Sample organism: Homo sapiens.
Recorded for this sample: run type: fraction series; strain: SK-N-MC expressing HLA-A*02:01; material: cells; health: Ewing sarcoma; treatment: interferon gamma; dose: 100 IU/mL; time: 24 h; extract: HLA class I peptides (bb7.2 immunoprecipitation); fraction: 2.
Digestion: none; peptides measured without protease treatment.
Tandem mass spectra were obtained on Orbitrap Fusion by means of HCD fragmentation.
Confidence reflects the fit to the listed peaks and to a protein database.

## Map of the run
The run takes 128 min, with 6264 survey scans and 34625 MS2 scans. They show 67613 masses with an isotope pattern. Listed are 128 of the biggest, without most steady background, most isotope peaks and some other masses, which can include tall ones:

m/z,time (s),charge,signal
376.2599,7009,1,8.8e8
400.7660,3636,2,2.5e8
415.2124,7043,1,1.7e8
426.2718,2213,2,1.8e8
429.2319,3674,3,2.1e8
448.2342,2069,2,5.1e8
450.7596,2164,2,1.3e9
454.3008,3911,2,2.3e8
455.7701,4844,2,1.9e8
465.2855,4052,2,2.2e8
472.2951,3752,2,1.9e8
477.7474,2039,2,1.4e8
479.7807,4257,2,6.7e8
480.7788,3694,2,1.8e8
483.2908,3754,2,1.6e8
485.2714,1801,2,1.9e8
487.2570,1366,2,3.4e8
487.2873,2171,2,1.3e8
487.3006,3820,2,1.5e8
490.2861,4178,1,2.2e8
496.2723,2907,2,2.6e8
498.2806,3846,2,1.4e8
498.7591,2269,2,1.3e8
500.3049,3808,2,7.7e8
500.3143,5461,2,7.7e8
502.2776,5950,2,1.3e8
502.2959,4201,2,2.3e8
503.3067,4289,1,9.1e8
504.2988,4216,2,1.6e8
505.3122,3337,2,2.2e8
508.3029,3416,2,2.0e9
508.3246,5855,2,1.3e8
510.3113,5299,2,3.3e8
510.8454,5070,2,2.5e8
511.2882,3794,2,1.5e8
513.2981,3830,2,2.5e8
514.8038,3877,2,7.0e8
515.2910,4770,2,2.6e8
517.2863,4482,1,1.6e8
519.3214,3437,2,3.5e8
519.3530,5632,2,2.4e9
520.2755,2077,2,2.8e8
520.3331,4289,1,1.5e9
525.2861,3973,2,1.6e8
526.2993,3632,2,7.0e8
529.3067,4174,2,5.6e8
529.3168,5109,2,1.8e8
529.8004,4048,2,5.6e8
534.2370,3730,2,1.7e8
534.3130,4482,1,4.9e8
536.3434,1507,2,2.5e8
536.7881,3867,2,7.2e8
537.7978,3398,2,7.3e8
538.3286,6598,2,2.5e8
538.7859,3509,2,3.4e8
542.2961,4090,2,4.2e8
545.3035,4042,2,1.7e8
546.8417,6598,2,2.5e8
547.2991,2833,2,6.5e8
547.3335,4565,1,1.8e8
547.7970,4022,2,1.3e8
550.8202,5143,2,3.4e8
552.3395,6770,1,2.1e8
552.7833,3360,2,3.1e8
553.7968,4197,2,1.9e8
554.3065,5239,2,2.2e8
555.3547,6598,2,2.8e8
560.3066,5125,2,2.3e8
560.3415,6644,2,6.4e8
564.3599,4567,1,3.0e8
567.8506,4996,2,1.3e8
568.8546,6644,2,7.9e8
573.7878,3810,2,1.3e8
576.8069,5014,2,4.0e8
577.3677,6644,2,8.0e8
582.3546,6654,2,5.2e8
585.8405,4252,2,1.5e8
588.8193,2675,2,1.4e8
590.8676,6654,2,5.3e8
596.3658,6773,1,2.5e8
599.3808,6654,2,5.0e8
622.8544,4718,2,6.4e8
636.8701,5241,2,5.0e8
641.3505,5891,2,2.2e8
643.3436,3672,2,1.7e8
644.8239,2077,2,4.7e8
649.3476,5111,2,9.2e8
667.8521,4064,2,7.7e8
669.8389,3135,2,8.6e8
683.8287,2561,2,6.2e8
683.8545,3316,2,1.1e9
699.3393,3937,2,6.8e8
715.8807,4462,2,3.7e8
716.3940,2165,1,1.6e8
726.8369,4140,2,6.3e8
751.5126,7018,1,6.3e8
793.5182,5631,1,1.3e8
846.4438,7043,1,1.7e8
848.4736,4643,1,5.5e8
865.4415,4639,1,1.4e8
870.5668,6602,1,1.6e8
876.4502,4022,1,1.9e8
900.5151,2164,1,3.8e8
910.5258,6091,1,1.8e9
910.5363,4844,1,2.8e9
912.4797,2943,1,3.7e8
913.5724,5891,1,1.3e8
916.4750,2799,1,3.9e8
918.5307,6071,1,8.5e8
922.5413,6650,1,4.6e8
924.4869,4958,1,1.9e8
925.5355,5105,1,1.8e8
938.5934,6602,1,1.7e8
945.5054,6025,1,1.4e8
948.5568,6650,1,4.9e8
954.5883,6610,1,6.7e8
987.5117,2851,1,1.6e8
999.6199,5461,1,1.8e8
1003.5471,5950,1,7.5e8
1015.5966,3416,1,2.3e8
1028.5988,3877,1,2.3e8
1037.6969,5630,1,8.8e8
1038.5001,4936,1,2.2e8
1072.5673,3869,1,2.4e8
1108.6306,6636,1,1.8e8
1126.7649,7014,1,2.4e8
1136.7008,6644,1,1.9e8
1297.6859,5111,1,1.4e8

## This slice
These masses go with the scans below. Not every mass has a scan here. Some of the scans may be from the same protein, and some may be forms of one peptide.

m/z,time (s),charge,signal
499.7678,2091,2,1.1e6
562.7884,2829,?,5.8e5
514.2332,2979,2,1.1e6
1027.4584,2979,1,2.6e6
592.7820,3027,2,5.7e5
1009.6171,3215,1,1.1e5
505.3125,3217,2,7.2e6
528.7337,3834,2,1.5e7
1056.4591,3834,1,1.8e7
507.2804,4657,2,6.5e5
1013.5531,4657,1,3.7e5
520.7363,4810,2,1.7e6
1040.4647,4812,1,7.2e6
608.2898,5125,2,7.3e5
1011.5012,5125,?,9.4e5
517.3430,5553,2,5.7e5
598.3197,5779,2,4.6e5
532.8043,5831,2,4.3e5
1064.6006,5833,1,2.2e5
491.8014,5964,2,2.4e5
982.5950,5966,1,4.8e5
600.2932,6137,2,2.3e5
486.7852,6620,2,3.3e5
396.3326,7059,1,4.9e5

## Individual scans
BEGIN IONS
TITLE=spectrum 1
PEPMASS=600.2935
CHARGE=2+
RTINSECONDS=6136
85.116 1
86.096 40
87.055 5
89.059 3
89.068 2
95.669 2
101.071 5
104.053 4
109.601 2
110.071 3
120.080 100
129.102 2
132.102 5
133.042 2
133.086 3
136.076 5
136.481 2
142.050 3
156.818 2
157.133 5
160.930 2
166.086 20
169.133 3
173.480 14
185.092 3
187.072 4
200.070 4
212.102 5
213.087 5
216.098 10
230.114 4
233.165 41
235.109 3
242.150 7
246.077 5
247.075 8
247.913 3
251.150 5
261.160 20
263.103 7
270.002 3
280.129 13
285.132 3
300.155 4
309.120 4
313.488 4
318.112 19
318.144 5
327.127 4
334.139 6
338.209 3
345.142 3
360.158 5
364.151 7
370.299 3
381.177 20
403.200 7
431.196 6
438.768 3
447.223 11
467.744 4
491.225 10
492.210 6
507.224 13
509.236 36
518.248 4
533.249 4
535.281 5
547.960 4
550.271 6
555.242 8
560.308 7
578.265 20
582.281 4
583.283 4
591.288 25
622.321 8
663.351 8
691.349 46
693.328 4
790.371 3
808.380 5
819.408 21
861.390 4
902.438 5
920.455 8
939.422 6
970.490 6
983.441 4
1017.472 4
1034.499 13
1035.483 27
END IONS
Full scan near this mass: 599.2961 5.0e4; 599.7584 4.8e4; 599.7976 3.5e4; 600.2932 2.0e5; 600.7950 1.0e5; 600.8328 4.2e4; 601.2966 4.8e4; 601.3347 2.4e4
Fragment annotation:
ion	m/z
y1	166.086
y2	280.129
y3	381.177
y4	509.236
y5	622.321
y7	808.380
y8	939.422
b2	261.160
b4	507.224
b5	578.265
b6	691.349
b7	819.408
b8	920.455
b9	1034.499
y2-17	263.103
y3-17	364.151
y4-18	491.225
y4-17	492.210
y7-18	790.371
y9-17	1035.483
b8-18	902.438
b9-17	1017.472
a2	233.165
a5	550.271
a6	663.351
prec-18^2	591.288
internal-DA	187.072
internal-QT-18	212.102
internal-TN	216.098
internal-QT	230.114
internal-IQ	242.150
internal-MD	247.075
internal-DAI	300.155
internal-MDA	318.112
internal-LMD	360.158
internal-LMDA	431.196
Imm-L/I	86.096
Imm-N	87.055
Imm-Q	101.071
Imm-M	104.053
Imm-F	120.080
Top hit: FLMDAIQTNF, confident
Source protein: E3 ubiquitin-protein ligase UBR4 (UBR4, Q5T4S7)

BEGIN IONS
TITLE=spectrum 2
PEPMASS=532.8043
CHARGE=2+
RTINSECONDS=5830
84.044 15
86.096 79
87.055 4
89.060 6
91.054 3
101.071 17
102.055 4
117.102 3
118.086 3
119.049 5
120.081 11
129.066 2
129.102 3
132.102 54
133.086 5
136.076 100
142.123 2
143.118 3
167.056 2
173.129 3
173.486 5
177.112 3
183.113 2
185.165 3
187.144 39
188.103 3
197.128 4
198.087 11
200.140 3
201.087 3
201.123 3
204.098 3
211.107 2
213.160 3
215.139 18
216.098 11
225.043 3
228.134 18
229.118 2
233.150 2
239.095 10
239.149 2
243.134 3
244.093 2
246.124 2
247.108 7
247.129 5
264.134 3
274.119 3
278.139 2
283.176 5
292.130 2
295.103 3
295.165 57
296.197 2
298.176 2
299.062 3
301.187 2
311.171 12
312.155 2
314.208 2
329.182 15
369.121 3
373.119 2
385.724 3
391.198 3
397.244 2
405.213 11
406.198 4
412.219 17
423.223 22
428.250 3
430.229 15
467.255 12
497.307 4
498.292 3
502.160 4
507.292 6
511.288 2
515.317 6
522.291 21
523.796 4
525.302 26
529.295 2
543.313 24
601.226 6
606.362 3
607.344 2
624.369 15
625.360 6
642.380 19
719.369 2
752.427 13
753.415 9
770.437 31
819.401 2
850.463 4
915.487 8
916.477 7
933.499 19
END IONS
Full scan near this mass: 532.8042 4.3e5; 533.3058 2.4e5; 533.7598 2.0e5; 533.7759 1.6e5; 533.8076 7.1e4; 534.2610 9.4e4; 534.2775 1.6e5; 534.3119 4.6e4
Fragment annotation:
ion	m/z
y1	132.102
y2	295.165
y3	423.223
y4	522.291
y7	850.463
b2	215.139
b3	329.182
b4	430.229
b5	543.313
b6	642.380
b7	770.437
b8	933.499
y3-18	405.213
y3-17	406.198
b2-18	197.128
b3-18	311.171
b3-17	312.155
b4-18	412.219
b5-18	525.302
b6-18	624.369
b6-17	625.360
b7-18	752.427
b7-17	753.415
b8-18	915.487
b8-17	916.477
a2	187.144
a3	301.187
a5	515.317
prec-18^2	523.796
internal-IV-28	185.165
internal-NT-28	188.103
internal-NT-18	198.087
internal-LN-28	200.140
internal-IV	213.160
internal-NT	216.098
internal-LN	228.134
internal-QY-28	264.134
internal-QY	292.130
internal-TIV-18	296.197
internal-TIV	314.208
internal-VQY	391.198
internal-NTIV	428.250
Imm-Q-17	84.044
Imm-L/I	86.096
Imm-N	87.055
Imm-Q	101.071
Imm-Y	136.076
Top hit: TLNTIVQYL, confident
Source protein: Transmembrane protein 209 (TMEM209, Q96SK2)

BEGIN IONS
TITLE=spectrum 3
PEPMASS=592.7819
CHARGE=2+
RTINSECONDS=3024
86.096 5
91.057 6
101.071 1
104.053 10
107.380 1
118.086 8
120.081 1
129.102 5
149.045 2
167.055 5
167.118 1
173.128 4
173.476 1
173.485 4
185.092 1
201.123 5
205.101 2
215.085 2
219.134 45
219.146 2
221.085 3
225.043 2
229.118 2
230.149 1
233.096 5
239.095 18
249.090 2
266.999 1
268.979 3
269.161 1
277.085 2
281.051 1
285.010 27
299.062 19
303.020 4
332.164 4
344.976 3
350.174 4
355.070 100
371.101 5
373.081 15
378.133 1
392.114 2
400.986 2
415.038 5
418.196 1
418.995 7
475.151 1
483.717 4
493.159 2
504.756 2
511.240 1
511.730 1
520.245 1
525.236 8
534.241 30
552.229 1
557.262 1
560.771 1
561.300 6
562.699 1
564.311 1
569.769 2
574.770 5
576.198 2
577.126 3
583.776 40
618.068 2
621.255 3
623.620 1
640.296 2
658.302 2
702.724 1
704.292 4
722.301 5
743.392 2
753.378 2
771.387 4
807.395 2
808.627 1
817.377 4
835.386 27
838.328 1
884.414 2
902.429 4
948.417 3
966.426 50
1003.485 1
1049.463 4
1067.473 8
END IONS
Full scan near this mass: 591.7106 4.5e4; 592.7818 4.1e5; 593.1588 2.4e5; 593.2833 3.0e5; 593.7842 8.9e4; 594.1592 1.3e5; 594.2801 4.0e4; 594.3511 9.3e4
Fragment annotation:
ion	m/z
y1	118.086
y2	219.134
y3	350.174
y5	564.311
b2	230.149
b5	621.255
b6	722.301
b7	835.386
b7^2	418.196
b8	966.426
b8^2	483.717
b9	1067.473
b9^2	534.241
y2-18	201.123
y3-18	332.164
b6-64	658.302
b6-18	704.292
b7-64	771.387
b7-18	817.377
b8-64	902.429
b8-18	948.417
b9-18	1049.463
b9-18^2	525.236
a7	807.395
prec-18^2	583.776
internal-MT-28	205.101
internal-MT-18	215.085
internal-MT	233.096
internal-TM[Oxidation]	249.090
internal-M[Oxidation]E	277.085
internal-TM[Oxidation]E	378.133
internal-M[Oxidation]ED	392.114
internal-TM[Oxidation]ED	493.159
Imm-L/I	86.096
Imm-M	104.053
Top hit: KTM[Oxidation]EDTLMTV, confident
Source protein: Arfaptin-2 (ARFIP2, P53365)

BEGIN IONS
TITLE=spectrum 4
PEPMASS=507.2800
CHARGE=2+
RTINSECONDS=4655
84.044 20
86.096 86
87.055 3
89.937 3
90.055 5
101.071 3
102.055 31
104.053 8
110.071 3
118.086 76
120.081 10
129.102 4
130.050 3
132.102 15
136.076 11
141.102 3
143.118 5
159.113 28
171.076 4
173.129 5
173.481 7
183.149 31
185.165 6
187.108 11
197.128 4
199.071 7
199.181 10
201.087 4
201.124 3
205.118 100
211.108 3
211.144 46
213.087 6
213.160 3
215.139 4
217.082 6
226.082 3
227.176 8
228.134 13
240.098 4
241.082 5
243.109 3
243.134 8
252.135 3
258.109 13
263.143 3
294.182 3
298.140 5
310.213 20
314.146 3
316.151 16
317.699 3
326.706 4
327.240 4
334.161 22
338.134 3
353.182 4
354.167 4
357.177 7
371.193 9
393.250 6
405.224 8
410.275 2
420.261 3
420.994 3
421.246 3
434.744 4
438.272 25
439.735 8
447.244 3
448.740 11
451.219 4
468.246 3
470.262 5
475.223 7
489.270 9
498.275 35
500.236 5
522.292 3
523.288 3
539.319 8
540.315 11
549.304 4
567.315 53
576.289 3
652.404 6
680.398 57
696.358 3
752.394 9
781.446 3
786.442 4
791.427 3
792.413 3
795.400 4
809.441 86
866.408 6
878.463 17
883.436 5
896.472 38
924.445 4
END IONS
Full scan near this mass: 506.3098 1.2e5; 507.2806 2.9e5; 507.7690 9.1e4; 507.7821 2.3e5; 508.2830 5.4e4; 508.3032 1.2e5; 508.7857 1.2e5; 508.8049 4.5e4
Fragment annotation:
ion	m/z
y1	118.086
y2	205.118
y3	334.161
y4	447.244
y5	576.289
b2	211.144
b3	310.213
b4	438.272
b5	567.315
b6	680.398
b7	809.441
b8	896.472
y2-18	187.108
y3-18	316.151
b4-18	420.261
b4-17	421.246
b5-18	549.304
b7-18	791.427
b7-17	792.413
b8-18	878.463
a2	183.149
a4	410.275
a5	539.319
a6	652.404
a7	781.446
prec-18^2	498.275
internal-LV-28	185.165
internal-ES-18	199.071
internal-LV	213.160
internal-EI-28	215.139
internal-ES	217.082
internal-VQ	228.134
internal-QE-18	240.098
internal-EI	243.134
internal-QE	258.109
internal-QEI-18	353.182
internal-VQE	357.177
internal-QEI	371.193
internal-LVQE	470.262
internal-QEIE	500.236
Imm-E-18	84.044
Imm-L/I	86.096
Imm-Q	101.071
Imm-E	102.055
Top hit: PLVQEIESV, confident
Source protein: Transmembrane protein 209 (TMEM209, Q96SK2)

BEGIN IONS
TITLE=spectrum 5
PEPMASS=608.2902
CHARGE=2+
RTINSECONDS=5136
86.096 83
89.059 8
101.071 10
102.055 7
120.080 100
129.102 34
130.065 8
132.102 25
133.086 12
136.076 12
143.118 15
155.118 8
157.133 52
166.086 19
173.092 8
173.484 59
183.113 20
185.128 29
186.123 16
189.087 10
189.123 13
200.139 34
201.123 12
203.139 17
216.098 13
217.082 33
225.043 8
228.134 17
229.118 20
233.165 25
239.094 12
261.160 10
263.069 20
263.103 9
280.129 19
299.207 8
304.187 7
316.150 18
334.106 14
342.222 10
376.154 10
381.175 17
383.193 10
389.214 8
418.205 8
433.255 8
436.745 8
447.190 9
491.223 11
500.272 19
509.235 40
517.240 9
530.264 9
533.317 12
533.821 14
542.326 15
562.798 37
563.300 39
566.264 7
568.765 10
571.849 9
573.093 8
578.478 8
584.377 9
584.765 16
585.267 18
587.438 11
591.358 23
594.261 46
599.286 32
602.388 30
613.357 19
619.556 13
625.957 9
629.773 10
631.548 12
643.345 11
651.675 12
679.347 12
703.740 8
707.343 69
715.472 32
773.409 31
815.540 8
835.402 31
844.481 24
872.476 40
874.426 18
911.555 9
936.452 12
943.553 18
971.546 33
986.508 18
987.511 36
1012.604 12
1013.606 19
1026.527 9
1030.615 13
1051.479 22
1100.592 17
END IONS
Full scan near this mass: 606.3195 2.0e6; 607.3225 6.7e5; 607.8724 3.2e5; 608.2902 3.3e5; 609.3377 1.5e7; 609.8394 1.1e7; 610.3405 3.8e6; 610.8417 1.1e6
Against scan 1, the neutral mass is about 15.99 Da heavier. The peaks in common include that scan's b2, y1, y2, y3 and y4. Shifted by that mass: that scan's b5 to 594.261, b6 to 707.343, b7 to 835.402, b8 to 936.452.
Fragment annotation:
ion	m/z
y1	166.086
y2	280.129
y3	381.175
y4	509.235
b2	261.160
b5	594.261
b6	707.343
b7	835.402
b8	936.452
y2-17	263.103
y4-18	491.223
y9-17	1051.479
b5-64	530.264
b6-64	643.345
a2	233.165
a5	566.264
a6	679.347
prec-18^2	599.286
internal-M[Oxidation]DA	334.106
internal-LM[Oxidation]D	376.154
internal-LM[Oxidation]DA	447.190
Imm-L/I	86.096
Imm-Q	101.071
Imm-F	120.080
Top hit: FLM[Oxidation]DAIQTNF, confident
Source protein: E3 ubiquitin-protein ligase UBR4 (UBR4, Q5T4S7)

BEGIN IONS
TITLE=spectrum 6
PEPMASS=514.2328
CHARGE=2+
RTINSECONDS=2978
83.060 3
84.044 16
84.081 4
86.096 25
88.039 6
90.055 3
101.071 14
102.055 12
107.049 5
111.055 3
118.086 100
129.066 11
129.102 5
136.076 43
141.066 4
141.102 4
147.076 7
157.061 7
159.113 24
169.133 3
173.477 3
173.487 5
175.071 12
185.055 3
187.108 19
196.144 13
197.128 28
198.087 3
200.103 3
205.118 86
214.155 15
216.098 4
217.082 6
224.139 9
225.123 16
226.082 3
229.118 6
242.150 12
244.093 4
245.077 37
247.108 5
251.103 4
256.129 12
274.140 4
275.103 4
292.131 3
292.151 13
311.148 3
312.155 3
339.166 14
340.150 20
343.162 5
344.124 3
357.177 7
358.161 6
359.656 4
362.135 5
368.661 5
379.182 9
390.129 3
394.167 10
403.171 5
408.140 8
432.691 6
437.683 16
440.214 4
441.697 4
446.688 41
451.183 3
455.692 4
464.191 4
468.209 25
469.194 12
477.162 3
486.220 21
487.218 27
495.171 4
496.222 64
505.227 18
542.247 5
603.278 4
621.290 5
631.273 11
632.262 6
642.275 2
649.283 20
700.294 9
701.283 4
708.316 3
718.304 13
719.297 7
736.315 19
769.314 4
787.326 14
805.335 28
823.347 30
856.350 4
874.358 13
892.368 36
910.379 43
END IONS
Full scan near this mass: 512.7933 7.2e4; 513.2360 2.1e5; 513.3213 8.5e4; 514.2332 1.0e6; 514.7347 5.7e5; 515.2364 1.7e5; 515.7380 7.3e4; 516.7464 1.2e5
Fragment annotation:
ion	m/z
y1	118.086
y2	205.118
y3	292.151
y4	379.182
y5	542.247
b2	242.150
b3	357.177
b4	486.220
b5	649.283
b6	736.315
b7	823.347
b8	910.379
y2-18	187.108
y3-18	274.140
b2-18	224.139
b2-17	225.123
b3-18	339.166
b3-17	340.150
b4-18	468.209
b4-17	469.194
b5-18	631.273
b5-17	632.262
b6-18	718.304
b7-18	805.335
b8-18	892.368
a1	101.071
a2	214.155
a5	621.290
a6	708.316
prec-18^2	505.227
internal-SS-28	147.076
internal-SS-18	157.061
internal-SS	175.071
internal-DE-28	217.082
internal-LD	229.118
internal-DE	245.077
internal-YS	251.103
internal-LDE	358.161
internal-DEY-18	390.129
internal-DEY	408.140
internal-DEYS	495.171
Imm-E-18	84.044
Imm-L/I	86.096
Imm-D	88.039
Imm-E	102.055
Imm-Y	136.076
Top hit: QLDEYSSSV, confident
Source protein: Long-chain fatty acid transport protein 4 (SLC27A4, Q6P1M0)

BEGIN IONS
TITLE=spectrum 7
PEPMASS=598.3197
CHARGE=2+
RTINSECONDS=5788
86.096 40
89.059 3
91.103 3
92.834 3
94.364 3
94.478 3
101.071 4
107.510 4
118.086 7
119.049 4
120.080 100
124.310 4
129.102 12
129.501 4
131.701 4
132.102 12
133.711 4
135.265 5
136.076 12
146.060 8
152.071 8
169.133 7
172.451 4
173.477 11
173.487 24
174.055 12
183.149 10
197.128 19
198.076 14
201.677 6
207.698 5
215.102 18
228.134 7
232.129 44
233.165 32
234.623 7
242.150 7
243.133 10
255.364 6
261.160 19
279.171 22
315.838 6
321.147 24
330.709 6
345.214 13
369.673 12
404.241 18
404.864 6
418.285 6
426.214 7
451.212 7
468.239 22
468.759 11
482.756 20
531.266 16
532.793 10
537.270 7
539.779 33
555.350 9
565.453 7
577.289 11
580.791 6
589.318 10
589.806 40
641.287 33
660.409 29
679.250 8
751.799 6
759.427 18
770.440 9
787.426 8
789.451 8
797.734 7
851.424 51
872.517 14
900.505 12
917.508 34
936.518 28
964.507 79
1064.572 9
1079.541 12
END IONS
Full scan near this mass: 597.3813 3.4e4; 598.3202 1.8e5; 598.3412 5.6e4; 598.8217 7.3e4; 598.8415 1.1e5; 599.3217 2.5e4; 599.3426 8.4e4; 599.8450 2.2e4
Fragment annotation: none made
Top hit: no peptide assigned

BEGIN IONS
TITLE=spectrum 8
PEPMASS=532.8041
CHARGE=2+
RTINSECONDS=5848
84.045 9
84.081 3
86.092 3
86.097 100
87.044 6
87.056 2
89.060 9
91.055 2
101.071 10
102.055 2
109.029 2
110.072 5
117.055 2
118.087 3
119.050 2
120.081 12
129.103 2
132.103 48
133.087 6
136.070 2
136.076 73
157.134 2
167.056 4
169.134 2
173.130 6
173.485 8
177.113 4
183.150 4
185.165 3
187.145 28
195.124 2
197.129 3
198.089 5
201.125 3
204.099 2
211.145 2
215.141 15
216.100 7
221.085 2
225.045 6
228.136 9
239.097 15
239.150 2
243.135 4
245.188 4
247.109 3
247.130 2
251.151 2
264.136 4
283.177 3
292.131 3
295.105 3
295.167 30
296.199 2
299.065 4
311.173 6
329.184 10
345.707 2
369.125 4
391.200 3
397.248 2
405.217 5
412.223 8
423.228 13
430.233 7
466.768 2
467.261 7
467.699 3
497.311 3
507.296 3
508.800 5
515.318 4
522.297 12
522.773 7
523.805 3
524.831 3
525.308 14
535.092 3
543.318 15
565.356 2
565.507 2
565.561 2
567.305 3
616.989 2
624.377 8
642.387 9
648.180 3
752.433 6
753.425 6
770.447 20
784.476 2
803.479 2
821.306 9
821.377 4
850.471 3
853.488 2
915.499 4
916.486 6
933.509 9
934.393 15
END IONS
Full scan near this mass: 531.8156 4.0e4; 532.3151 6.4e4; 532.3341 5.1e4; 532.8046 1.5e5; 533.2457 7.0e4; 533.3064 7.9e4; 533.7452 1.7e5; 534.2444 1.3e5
The same precursor as scan 2 and at about the same time. Recurring here: that scan's b6, b7, b8, y1, y2, y3, y4 and y7.
Fragment annotation:
ion	m/z
y1	132.103
y2	295.167
y3	423.228
y4	522.297
y7	850.471
b2	215.141
b3	329.184
b4	430.233
b5	543.318
b6	642.387
b7	770.447
b8	933.509
y3-18	405.217
b2-18	197.129
b3-18	311.173
b4-18	412.223
b5-18	525.308
b6-18	624.377
b7-18	752.433
b7-17	753.425
b8-18	915.499
b8-17	916.486
a2	187.145
prec-18^2	523.805
internal-NT-18	198.089
internal-NT	216.100
internal-LN	228.136
internal-QY-28	264.136
internal-QY	292.131
internal-VQY	391.200
Imm-Q-17	84.045
Imm-L/I	86.097
Imm-N	87.056
Imm-Q	101.071
Imm-Y	136.076
Top hit: TLNTIVQYL, confident
Source protein: Transmembrane protein 209 (TMEM209, Q96SK2)

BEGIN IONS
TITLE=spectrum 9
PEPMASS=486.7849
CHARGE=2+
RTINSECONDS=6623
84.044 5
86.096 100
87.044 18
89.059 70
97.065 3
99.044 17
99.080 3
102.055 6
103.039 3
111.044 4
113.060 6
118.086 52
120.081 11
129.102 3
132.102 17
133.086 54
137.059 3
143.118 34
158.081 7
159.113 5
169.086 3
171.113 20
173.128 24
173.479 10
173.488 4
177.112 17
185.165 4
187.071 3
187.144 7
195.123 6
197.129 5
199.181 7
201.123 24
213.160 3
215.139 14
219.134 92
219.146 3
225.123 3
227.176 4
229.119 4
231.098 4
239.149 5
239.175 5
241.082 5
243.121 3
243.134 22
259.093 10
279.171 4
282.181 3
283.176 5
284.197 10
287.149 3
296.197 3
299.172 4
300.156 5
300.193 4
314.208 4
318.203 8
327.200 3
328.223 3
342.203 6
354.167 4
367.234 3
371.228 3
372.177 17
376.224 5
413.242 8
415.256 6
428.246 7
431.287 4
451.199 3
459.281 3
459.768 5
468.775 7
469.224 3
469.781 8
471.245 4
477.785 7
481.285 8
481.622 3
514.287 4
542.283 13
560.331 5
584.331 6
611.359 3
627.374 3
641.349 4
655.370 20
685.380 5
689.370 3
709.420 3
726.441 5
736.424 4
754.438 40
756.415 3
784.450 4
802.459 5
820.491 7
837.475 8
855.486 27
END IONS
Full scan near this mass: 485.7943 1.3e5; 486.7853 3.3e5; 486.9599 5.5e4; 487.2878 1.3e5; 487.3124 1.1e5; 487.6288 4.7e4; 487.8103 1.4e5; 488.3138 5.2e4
Fragment annotation:
ion	m/z
y1	118.086
y2	219.134
y3	318.203
y4	431.287
y5	560.331
y6	689.370
y7	802.459
b2	171.113
b3	284.197
b4	413.242
b5	542.283
b6	655.370
b7	754.438
b8	855.486
y2-18	201.123
y3-18	300.193
y7-18	784.450
b7-18	736.424
b8-18	837.475
a2	143.118
a5	514.287
a6	627.374
a7	726.441
prec-18^2	477.785
internal-LV-28	185.165
internal-LL-28	199.181
internal-LV	213.160
internal-LE-28	215.139
internal-LE-18	225.123
internal-LL	227.176
internal-EE-28	231.098
internal-EE-18	241.082
internal-LE	243.134
internal-EE	259.093
internal-LVT-18	296.197
internal-LVT	314.208
internal-ELV	342.203
internal-LEE-18	354.167
internal-LEE	372.177
internal-EELV	471.245
Imm-E-18	84.044
Imm-L/I	86.096
Imm-E	102.055
Top hit: GLLEELVTV, confident
Source protein: Maestro heat-like repeat-containing protein family member 6 (MROH6, A6NGR9)

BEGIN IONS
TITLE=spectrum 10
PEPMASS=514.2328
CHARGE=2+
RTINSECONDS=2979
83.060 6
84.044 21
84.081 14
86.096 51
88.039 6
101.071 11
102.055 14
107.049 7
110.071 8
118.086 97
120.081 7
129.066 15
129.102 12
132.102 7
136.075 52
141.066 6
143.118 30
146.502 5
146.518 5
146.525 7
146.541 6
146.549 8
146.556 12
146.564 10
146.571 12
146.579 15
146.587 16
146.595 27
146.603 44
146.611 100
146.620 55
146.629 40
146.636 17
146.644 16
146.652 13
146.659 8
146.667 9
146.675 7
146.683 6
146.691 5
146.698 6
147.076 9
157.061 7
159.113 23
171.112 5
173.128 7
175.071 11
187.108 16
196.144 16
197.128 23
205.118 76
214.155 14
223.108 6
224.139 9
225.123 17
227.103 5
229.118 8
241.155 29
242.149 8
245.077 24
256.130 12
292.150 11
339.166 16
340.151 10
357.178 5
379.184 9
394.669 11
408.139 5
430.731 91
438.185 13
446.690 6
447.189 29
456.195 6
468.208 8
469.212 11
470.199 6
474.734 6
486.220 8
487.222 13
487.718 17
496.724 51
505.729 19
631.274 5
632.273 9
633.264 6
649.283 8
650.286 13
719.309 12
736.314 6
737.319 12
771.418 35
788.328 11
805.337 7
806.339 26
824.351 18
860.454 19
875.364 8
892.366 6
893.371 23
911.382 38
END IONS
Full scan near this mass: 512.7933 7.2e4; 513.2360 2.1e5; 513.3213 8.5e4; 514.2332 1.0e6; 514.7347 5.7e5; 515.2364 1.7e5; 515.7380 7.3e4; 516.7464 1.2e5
The same precursor as scan 6 and at about the same time. Recurring here: that scan's b3, b4, b5, b6, y1, y2, y3 and y4.
Fragment annotation:
ion	m/z
y1	118.086
y2	205.118
y3	292.150
y4	379.184
b2	242.149
b3	357.178
b4	486.220
b5	649.283
b6	736.314
y2-18	187.108
b2-18	224.139
b2-17	225.123
b3-18	339.166
b3-17	340.151
b4-18	468.208
b5-18	631.274
b7-18	805.337
b8-18	892.366
a1	101.071
a2	214.155
internal-DEY	408.139
Imm-E-18	84.044
Imm-L/I	86.096
Imm-D	88.039
Imm-E	102.055
Imm-Y	136.075
Top hit: QLDEYSSSV, confident
Source protein: Long-chain fatty acid transport protein 4 (SLC27A4, Q6P1M0)

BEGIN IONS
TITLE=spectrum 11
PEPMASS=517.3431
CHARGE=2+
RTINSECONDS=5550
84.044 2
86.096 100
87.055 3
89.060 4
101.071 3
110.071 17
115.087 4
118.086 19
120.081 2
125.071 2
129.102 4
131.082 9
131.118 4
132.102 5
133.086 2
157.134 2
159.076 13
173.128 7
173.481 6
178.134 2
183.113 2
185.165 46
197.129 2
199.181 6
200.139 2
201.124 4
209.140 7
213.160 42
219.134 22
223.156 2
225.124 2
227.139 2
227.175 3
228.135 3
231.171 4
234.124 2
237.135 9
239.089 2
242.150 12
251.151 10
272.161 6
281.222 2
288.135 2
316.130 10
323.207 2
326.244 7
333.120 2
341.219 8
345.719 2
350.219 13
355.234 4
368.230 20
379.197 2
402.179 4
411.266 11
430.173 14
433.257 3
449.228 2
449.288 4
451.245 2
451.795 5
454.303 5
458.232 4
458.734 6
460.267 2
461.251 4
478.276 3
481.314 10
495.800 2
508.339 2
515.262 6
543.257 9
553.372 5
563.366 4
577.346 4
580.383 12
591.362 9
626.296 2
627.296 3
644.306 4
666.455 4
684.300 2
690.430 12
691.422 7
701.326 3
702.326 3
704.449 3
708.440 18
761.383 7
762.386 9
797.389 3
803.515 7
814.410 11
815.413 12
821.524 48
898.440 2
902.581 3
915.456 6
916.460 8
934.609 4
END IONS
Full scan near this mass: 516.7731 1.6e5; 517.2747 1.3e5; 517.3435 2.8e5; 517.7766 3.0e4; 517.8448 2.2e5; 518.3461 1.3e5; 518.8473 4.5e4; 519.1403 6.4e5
Fragment annotation:
ion	m/z
y1	132.102
y2	231.171
y3	368.230
y4	481.314
y5	580.383
y6	708.440
y7	821.524
y7^2	411.266
y8	934.609
b2	213.160
b3	326.244
b4	454.303
b5	553.372
b6	666.455
b7	803.515
b8	902.581
b8^2	451.795
y3-18	350.219
a2	185.165
prec-18^2	508.339
internal-LL-28	199.181
internal-QV-28	200.139
internal-HV-28	209.140
internal-LH-28	223.156
internal-LL	227.175
internal-QV	228.135
internal-HV	237.135
internal-LQ	242.150
internal-LH	251.151
internal-LQV	341.219
internal-LLQ	355.234
internal-VLHV	449.288
internal-QVLH	478.276
Imm-Q-17	84.044
Imm-L/I	86.096
Imm-Q	101.071
Imm-H	110.071
Top hit: VLLQVLHVL, confident
Source protein: Phosphatidylinositol 4-kinase alpha (PI4KA, P42356)

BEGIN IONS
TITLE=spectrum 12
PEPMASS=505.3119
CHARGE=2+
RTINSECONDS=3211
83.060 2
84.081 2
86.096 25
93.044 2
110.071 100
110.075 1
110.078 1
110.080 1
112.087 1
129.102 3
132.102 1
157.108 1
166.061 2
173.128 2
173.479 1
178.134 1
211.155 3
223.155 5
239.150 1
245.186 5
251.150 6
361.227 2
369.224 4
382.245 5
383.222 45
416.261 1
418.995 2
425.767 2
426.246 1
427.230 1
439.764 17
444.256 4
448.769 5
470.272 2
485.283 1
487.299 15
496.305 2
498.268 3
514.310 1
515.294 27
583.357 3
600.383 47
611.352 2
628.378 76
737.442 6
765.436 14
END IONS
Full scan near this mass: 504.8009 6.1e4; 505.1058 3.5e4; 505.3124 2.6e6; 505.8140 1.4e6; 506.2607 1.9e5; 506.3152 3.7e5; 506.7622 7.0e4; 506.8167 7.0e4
Fragment annotation:
ion	m/z
y1	132.102
y2	245.186
y3	382.245
b4	444.256
b5	515.294
b6	628.378
b7	765.436
b7^2	383.222
b8^2	439.764
b2-17	239.150
b4-18	426.246
b4-17	427.230
b5-17	498.268
b6-17	611.352
a4	416.261
a5	487.299
a6	600.383
a7	737.442
prec-18^2	496.305
internal-IH-28	223.155
internal-IH	251.150
Imm-L/I	86.096
Imm-H	110.071
Imm-R-17	112.087
Top hit: RVTSAIHLI, confident
Source protein: 60S ribosomal export protein NMD3 (NMD3, Q96D46)

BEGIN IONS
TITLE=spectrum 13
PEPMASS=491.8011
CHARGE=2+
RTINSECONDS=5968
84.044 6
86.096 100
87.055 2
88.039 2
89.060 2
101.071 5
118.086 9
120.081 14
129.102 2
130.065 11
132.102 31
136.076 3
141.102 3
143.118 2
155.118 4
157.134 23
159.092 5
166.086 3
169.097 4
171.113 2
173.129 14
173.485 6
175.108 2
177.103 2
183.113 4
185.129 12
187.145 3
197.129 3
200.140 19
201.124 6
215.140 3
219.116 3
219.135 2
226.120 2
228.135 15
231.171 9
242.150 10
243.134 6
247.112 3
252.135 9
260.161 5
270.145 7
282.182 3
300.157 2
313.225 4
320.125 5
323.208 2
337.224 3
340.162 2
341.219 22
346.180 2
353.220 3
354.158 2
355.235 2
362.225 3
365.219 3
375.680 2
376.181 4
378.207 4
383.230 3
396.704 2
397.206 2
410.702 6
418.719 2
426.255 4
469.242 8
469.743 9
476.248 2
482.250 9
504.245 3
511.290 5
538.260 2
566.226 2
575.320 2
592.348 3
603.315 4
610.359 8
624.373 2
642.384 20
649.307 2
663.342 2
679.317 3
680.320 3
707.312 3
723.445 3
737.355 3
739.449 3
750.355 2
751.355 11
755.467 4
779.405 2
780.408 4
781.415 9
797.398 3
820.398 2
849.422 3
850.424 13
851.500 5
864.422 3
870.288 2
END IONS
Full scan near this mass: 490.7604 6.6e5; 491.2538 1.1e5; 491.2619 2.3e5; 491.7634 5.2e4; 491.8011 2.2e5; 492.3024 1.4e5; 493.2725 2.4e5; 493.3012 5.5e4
Fragment annotation:
ion	m/z
y1	132.102
y2	260.161
y6	642.384
y7	755.467
b2	228.135
b3	341.219
b6	610.359
b7	723.445
b8	851.500
y2-18	242.150
y2-17	243.134
y3-18	355.235
y6-18	624.373
b3-18	323.208
b6-18	592.348
a1	87.055
a2	200.140
a3	313.225
internal-PA-28	141.102
internal-PA	169.097
internal-TL-28	187.145
internal-TL-18	197.129
internal-TL	215.140
internal-PAT-18	252.135
internal-PAT	270.145
internal-LPA	282.182
internal-LPAT	383.230
internal-PATLQ	511.290
Imm-Q-17	84.044
Imm-L/I	86.096
Imm-Q	101.071
Top hit: NLLPATLQL, fairly confident
Source protein: E3 ubiquitin-protein ligase UBR4 (UBR4, Q5T4S7)
Another precursor seems to contribute: ALDGFVM[Oxidation]VL, charge 2, m/z 490.76; its peaks: b2 185.129, y2 231.171, b3 300.157, y3 378.207, b5 504.245, b6 603.315, b7 750.355, b8 849.422

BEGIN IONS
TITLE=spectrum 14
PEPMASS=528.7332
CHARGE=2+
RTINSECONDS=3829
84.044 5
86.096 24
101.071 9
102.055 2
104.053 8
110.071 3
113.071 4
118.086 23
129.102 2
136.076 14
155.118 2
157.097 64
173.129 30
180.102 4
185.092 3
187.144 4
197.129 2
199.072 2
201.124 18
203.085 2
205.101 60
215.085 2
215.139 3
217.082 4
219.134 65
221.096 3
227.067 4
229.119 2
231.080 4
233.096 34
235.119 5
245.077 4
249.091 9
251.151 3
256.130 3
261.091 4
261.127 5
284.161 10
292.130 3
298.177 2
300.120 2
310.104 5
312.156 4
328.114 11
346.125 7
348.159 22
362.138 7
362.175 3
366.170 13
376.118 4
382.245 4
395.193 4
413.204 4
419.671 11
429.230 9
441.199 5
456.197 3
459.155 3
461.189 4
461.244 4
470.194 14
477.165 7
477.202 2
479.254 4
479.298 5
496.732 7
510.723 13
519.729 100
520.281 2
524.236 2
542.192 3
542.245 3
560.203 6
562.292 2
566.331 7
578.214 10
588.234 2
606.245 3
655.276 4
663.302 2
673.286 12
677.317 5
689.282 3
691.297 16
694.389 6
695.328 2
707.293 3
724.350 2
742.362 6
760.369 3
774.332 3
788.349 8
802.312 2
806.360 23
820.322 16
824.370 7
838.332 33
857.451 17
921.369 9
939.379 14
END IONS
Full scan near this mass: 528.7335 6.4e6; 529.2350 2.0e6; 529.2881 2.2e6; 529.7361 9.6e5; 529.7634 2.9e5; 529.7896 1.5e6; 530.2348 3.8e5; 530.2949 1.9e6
Relative to scan 3, the neutral mass is about 128.10 Da lighter. The peaks in common include scan 3's y1 and y2. Moved by the same mass: that scan's b8 to 838.332 (b7 here), b9 to 939.379 (b8 here).
Fragment annotation:
ion	m/z
y1	118.086
y2	219.134
y3	366.170
y4	479.254
y6	695.328
y7	824.370
b2	233.096
b3	362.138
b4	477.165
b5	578.214
b6	691.297
b7	838.332
b8	939.379
y2-18	201.124
y3-18	348.159
y4-18	461.244
y5-18	562.292
y6-18	677.317
y7-64	760.369
y7-18	806.360
b2-18	215.085
b4-18	459.155
b5-18	560.203
b6-18	673.286
b7-64	774.332
b7-18	820.322
b8-18	921.369
a2	205.101
a6	663.302
prec-64^2	496.732
prec-18^2	519.729
internal-TL-28	187.144
internal-TL-18	197.129
internal-DT-18	199.072
internal-TL	215.139
internal-DT	217.082
internal-M[Oxidation]T-28	221.096
internal-ED-18	227.067
internal-M[Oxidation]T-18	231.080
internal-ED	245.077
internal-M[Oxidation]T	249.091
internal-ME	261.091
internal-LM[Oxidation]	261.127
internal-EDT-18	328.114
internal-EDT	346.125
internal-TLM[Oxidation]	362.175
internal-MED	376.118
internal-DTLM[Oxidation]	477.202
Imm-E-18	84.044
Imm-L/I	86.096
Imm-E	102.055
Imm-M	104.053
Top hit: TMEDTLM[Oxidation]TV, confident
Source protein: Arfaptin-2 (ARFIP2, P53365)
Another precursor seems to contribute: SLYQSPHLL, charge 2, m/z 529.29; its peaks: y3 382.245, y4 479.298, y5 566.331, y6 694.389, y7 857.451

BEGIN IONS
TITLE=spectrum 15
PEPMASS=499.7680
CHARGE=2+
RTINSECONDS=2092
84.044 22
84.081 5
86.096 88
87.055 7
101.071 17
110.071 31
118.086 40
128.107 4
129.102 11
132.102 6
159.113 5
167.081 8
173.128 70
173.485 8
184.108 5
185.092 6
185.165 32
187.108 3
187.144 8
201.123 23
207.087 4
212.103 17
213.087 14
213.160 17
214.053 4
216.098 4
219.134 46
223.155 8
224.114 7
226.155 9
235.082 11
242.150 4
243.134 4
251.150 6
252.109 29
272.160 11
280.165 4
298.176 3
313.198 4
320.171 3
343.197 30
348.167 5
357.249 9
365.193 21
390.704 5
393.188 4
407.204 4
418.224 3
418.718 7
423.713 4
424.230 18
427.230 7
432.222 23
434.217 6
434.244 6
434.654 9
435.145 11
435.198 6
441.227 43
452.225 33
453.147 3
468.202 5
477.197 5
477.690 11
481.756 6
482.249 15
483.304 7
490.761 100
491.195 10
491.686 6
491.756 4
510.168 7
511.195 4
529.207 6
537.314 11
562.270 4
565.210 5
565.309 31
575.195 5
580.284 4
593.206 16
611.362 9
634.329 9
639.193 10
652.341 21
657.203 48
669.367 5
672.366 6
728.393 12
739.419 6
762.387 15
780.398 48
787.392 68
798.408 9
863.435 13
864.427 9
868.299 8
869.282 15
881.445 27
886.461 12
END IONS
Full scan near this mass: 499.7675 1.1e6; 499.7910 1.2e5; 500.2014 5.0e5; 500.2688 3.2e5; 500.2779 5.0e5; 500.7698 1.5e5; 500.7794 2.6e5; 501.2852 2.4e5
Fragment annotation:
ion	m/z
y1	118.086
y2	219.134
y7	798.408
b2	201.123
b4	452.225
b5	565.309
b6	652.341
b7	780.398
b7^2	390.704
b8	881.445
b8^2	441.227
b4-17	435.198
b6-18	634.329
b7-18	762.387
b8-18	863.435
b8-17	864.427
b8-18^2	432.222
a2	173.128
a4	424.230
a5	537.314
prec-18^2	490.761
internal-SQ	216.098
internal-HI-28	223.155
internal-NH-28	224.114
internal-HI	251.150
internal-NH	252.109
internal-INH	365.193
Imm-Q-17	84.044
Imm-L/I	86.096
Imm-N	87.055
Imm-Q	101.071
Imm-H	110.071
Top hit: SINHISQTV, confident
Source protein: Abl interactor 1 (ABI1, Q8IZP0) (or a close relative)
Another precursor seems to contribute: LVDSNNPKI, charge 2, m/z 500.28; its peaks: y1 132.102, b2 213.160, y3 357.249, y6 672.366, y7 787.392, y8 886.461

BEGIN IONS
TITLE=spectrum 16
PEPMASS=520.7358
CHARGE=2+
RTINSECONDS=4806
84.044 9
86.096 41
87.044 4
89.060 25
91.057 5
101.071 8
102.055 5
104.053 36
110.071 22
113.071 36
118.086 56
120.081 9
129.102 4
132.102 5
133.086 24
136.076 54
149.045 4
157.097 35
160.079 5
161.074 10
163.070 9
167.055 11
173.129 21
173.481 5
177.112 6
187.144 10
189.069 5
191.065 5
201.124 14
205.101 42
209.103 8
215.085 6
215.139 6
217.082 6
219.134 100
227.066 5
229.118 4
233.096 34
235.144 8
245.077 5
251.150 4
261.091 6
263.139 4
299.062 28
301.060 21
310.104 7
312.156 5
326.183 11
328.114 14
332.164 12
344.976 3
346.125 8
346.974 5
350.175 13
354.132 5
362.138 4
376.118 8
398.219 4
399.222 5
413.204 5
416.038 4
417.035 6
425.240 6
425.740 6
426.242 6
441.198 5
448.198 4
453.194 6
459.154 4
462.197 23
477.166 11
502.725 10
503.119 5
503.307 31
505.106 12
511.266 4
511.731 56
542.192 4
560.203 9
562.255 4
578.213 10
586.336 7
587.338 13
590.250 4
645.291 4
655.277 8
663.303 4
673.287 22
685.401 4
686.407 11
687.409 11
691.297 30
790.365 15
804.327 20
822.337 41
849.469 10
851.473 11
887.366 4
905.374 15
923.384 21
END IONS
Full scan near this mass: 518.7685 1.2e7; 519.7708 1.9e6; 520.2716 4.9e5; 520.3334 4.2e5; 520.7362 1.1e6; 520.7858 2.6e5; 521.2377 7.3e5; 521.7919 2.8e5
Compared with scan 14, this peptide measures about 15.99 Da lighter. The peaks in common include scan 14's b2, b3, b4, b5, b6, y1 and y2. Shifted by that mass: scan 14's b7 to 822.337, b8 to 923.384, y3 to 350.175.
Fragment annotation:
ion	m/z
y1	118.086
y2	219.134
y3	350.175
b2	233.096
b3	362.138
b4	477.166
b5	578.213
b6	691.297
b7	822.337
b8	923.384
y2-18	201.124
y3-18	332.164
y7-18	790.365
b2-18	215.085
b4-18	459.154
b5-18	560.203
b6-18	673.287
b7-18	804.327
b8-18	905.374
a2	205.101
a6	663.303
prec-18^2	511.731
internal-TL-28	187.144
internal-TL	215.139
internal-DT	217.082
internal-ED-18	227.066
internal-ED	245.077
internal-ME	261.091
internal-EDT-18	328.114
internal-EDT	346.125
internal-MED	376.118
Imm-E-18	84.044
Imm-L/I	86.096
Imm-E	102.055
Imm-M	104.053
Top hit: TMEDTLMTV, confident
Source protein: Arfaptin-2 (ARFIP2, P53365)

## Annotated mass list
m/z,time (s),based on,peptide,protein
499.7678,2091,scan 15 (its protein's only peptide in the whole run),SINHISQTV,ABI1 (or a close relative) (rests on one peptide)
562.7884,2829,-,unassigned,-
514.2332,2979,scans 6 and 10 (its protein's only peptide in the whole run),QLDEYSSSV,SLC27A4 (rests on one peptide)
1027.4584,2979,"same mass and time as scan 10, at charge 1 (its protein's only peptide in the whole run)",QLDEYSSSV,SLC27A4 (rests on one peptide)
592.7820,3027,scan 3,KTM[Oxidation]EDTLMTV,ARFIP2
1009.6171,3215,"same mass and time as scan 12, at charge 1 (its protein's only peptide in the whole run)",RVTSAIHLI,NMD3 (rests on one peptide)
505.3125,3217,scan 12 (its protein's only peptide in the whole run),RVTSAIHLI,NMD3 (rests on one peptide)
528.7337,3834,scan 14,TMEDTLM[Oxidation]TV,ARFIP2
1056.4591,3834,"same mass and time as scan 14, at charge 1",TMEDTLM[Oxidation]TV,ARFIP2
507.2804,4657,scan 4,PLVQEIESV,TMEM209
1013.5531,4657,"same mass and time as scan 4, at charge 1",PLVQEIESV,TMEM209
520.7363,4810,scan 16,TMEDTLMTV,ARFIP2
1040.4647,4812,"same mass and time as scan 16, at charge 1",TMEDTLMTV,ARFIP2
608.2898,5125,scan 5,FLM[Oxidation]DAIQTNF,UBR4
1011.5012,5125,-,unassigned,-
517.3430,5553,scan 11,VLLQVLHVL,PI4KA
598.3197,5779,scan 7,unassigned,-
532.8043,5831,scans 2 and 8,TLNTIVQYL,TMEM209
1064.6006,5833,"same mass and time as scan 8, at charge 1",TLNTIVQYL,TMEM209
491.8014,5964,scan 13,NLLPATLQL,UBR4
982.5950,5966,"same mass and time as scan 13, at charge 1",NLLPATLQL,UBR4
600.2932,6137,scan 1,FLMDAIQTNF,UBR4
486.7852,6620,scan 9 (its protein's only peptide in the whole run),GLLEELVTV,MROH6 (rests on one peptide)
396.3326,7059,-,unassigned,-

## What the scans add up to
- Scans 1, 5 and 13: 2 peptides of E3 ubiquitin-protein ligase UBR4 (UBR4, Q5T4S7). These scans cover residues 1157-1165 and 1817-1826 of its 5183 residues.
- Scans 2, 4 and 8: 2 peptides of Transmembrane protein 209 (TMEM209, Q96SK2). These scans cover residues 350-358 and 393-401 of its 561 residues.
- Scans 3, 14 and 16: 2 peptides of Arfaptin-2 (ARFIP2, P53365). These scans cover residues 216-225 of its 341 residues.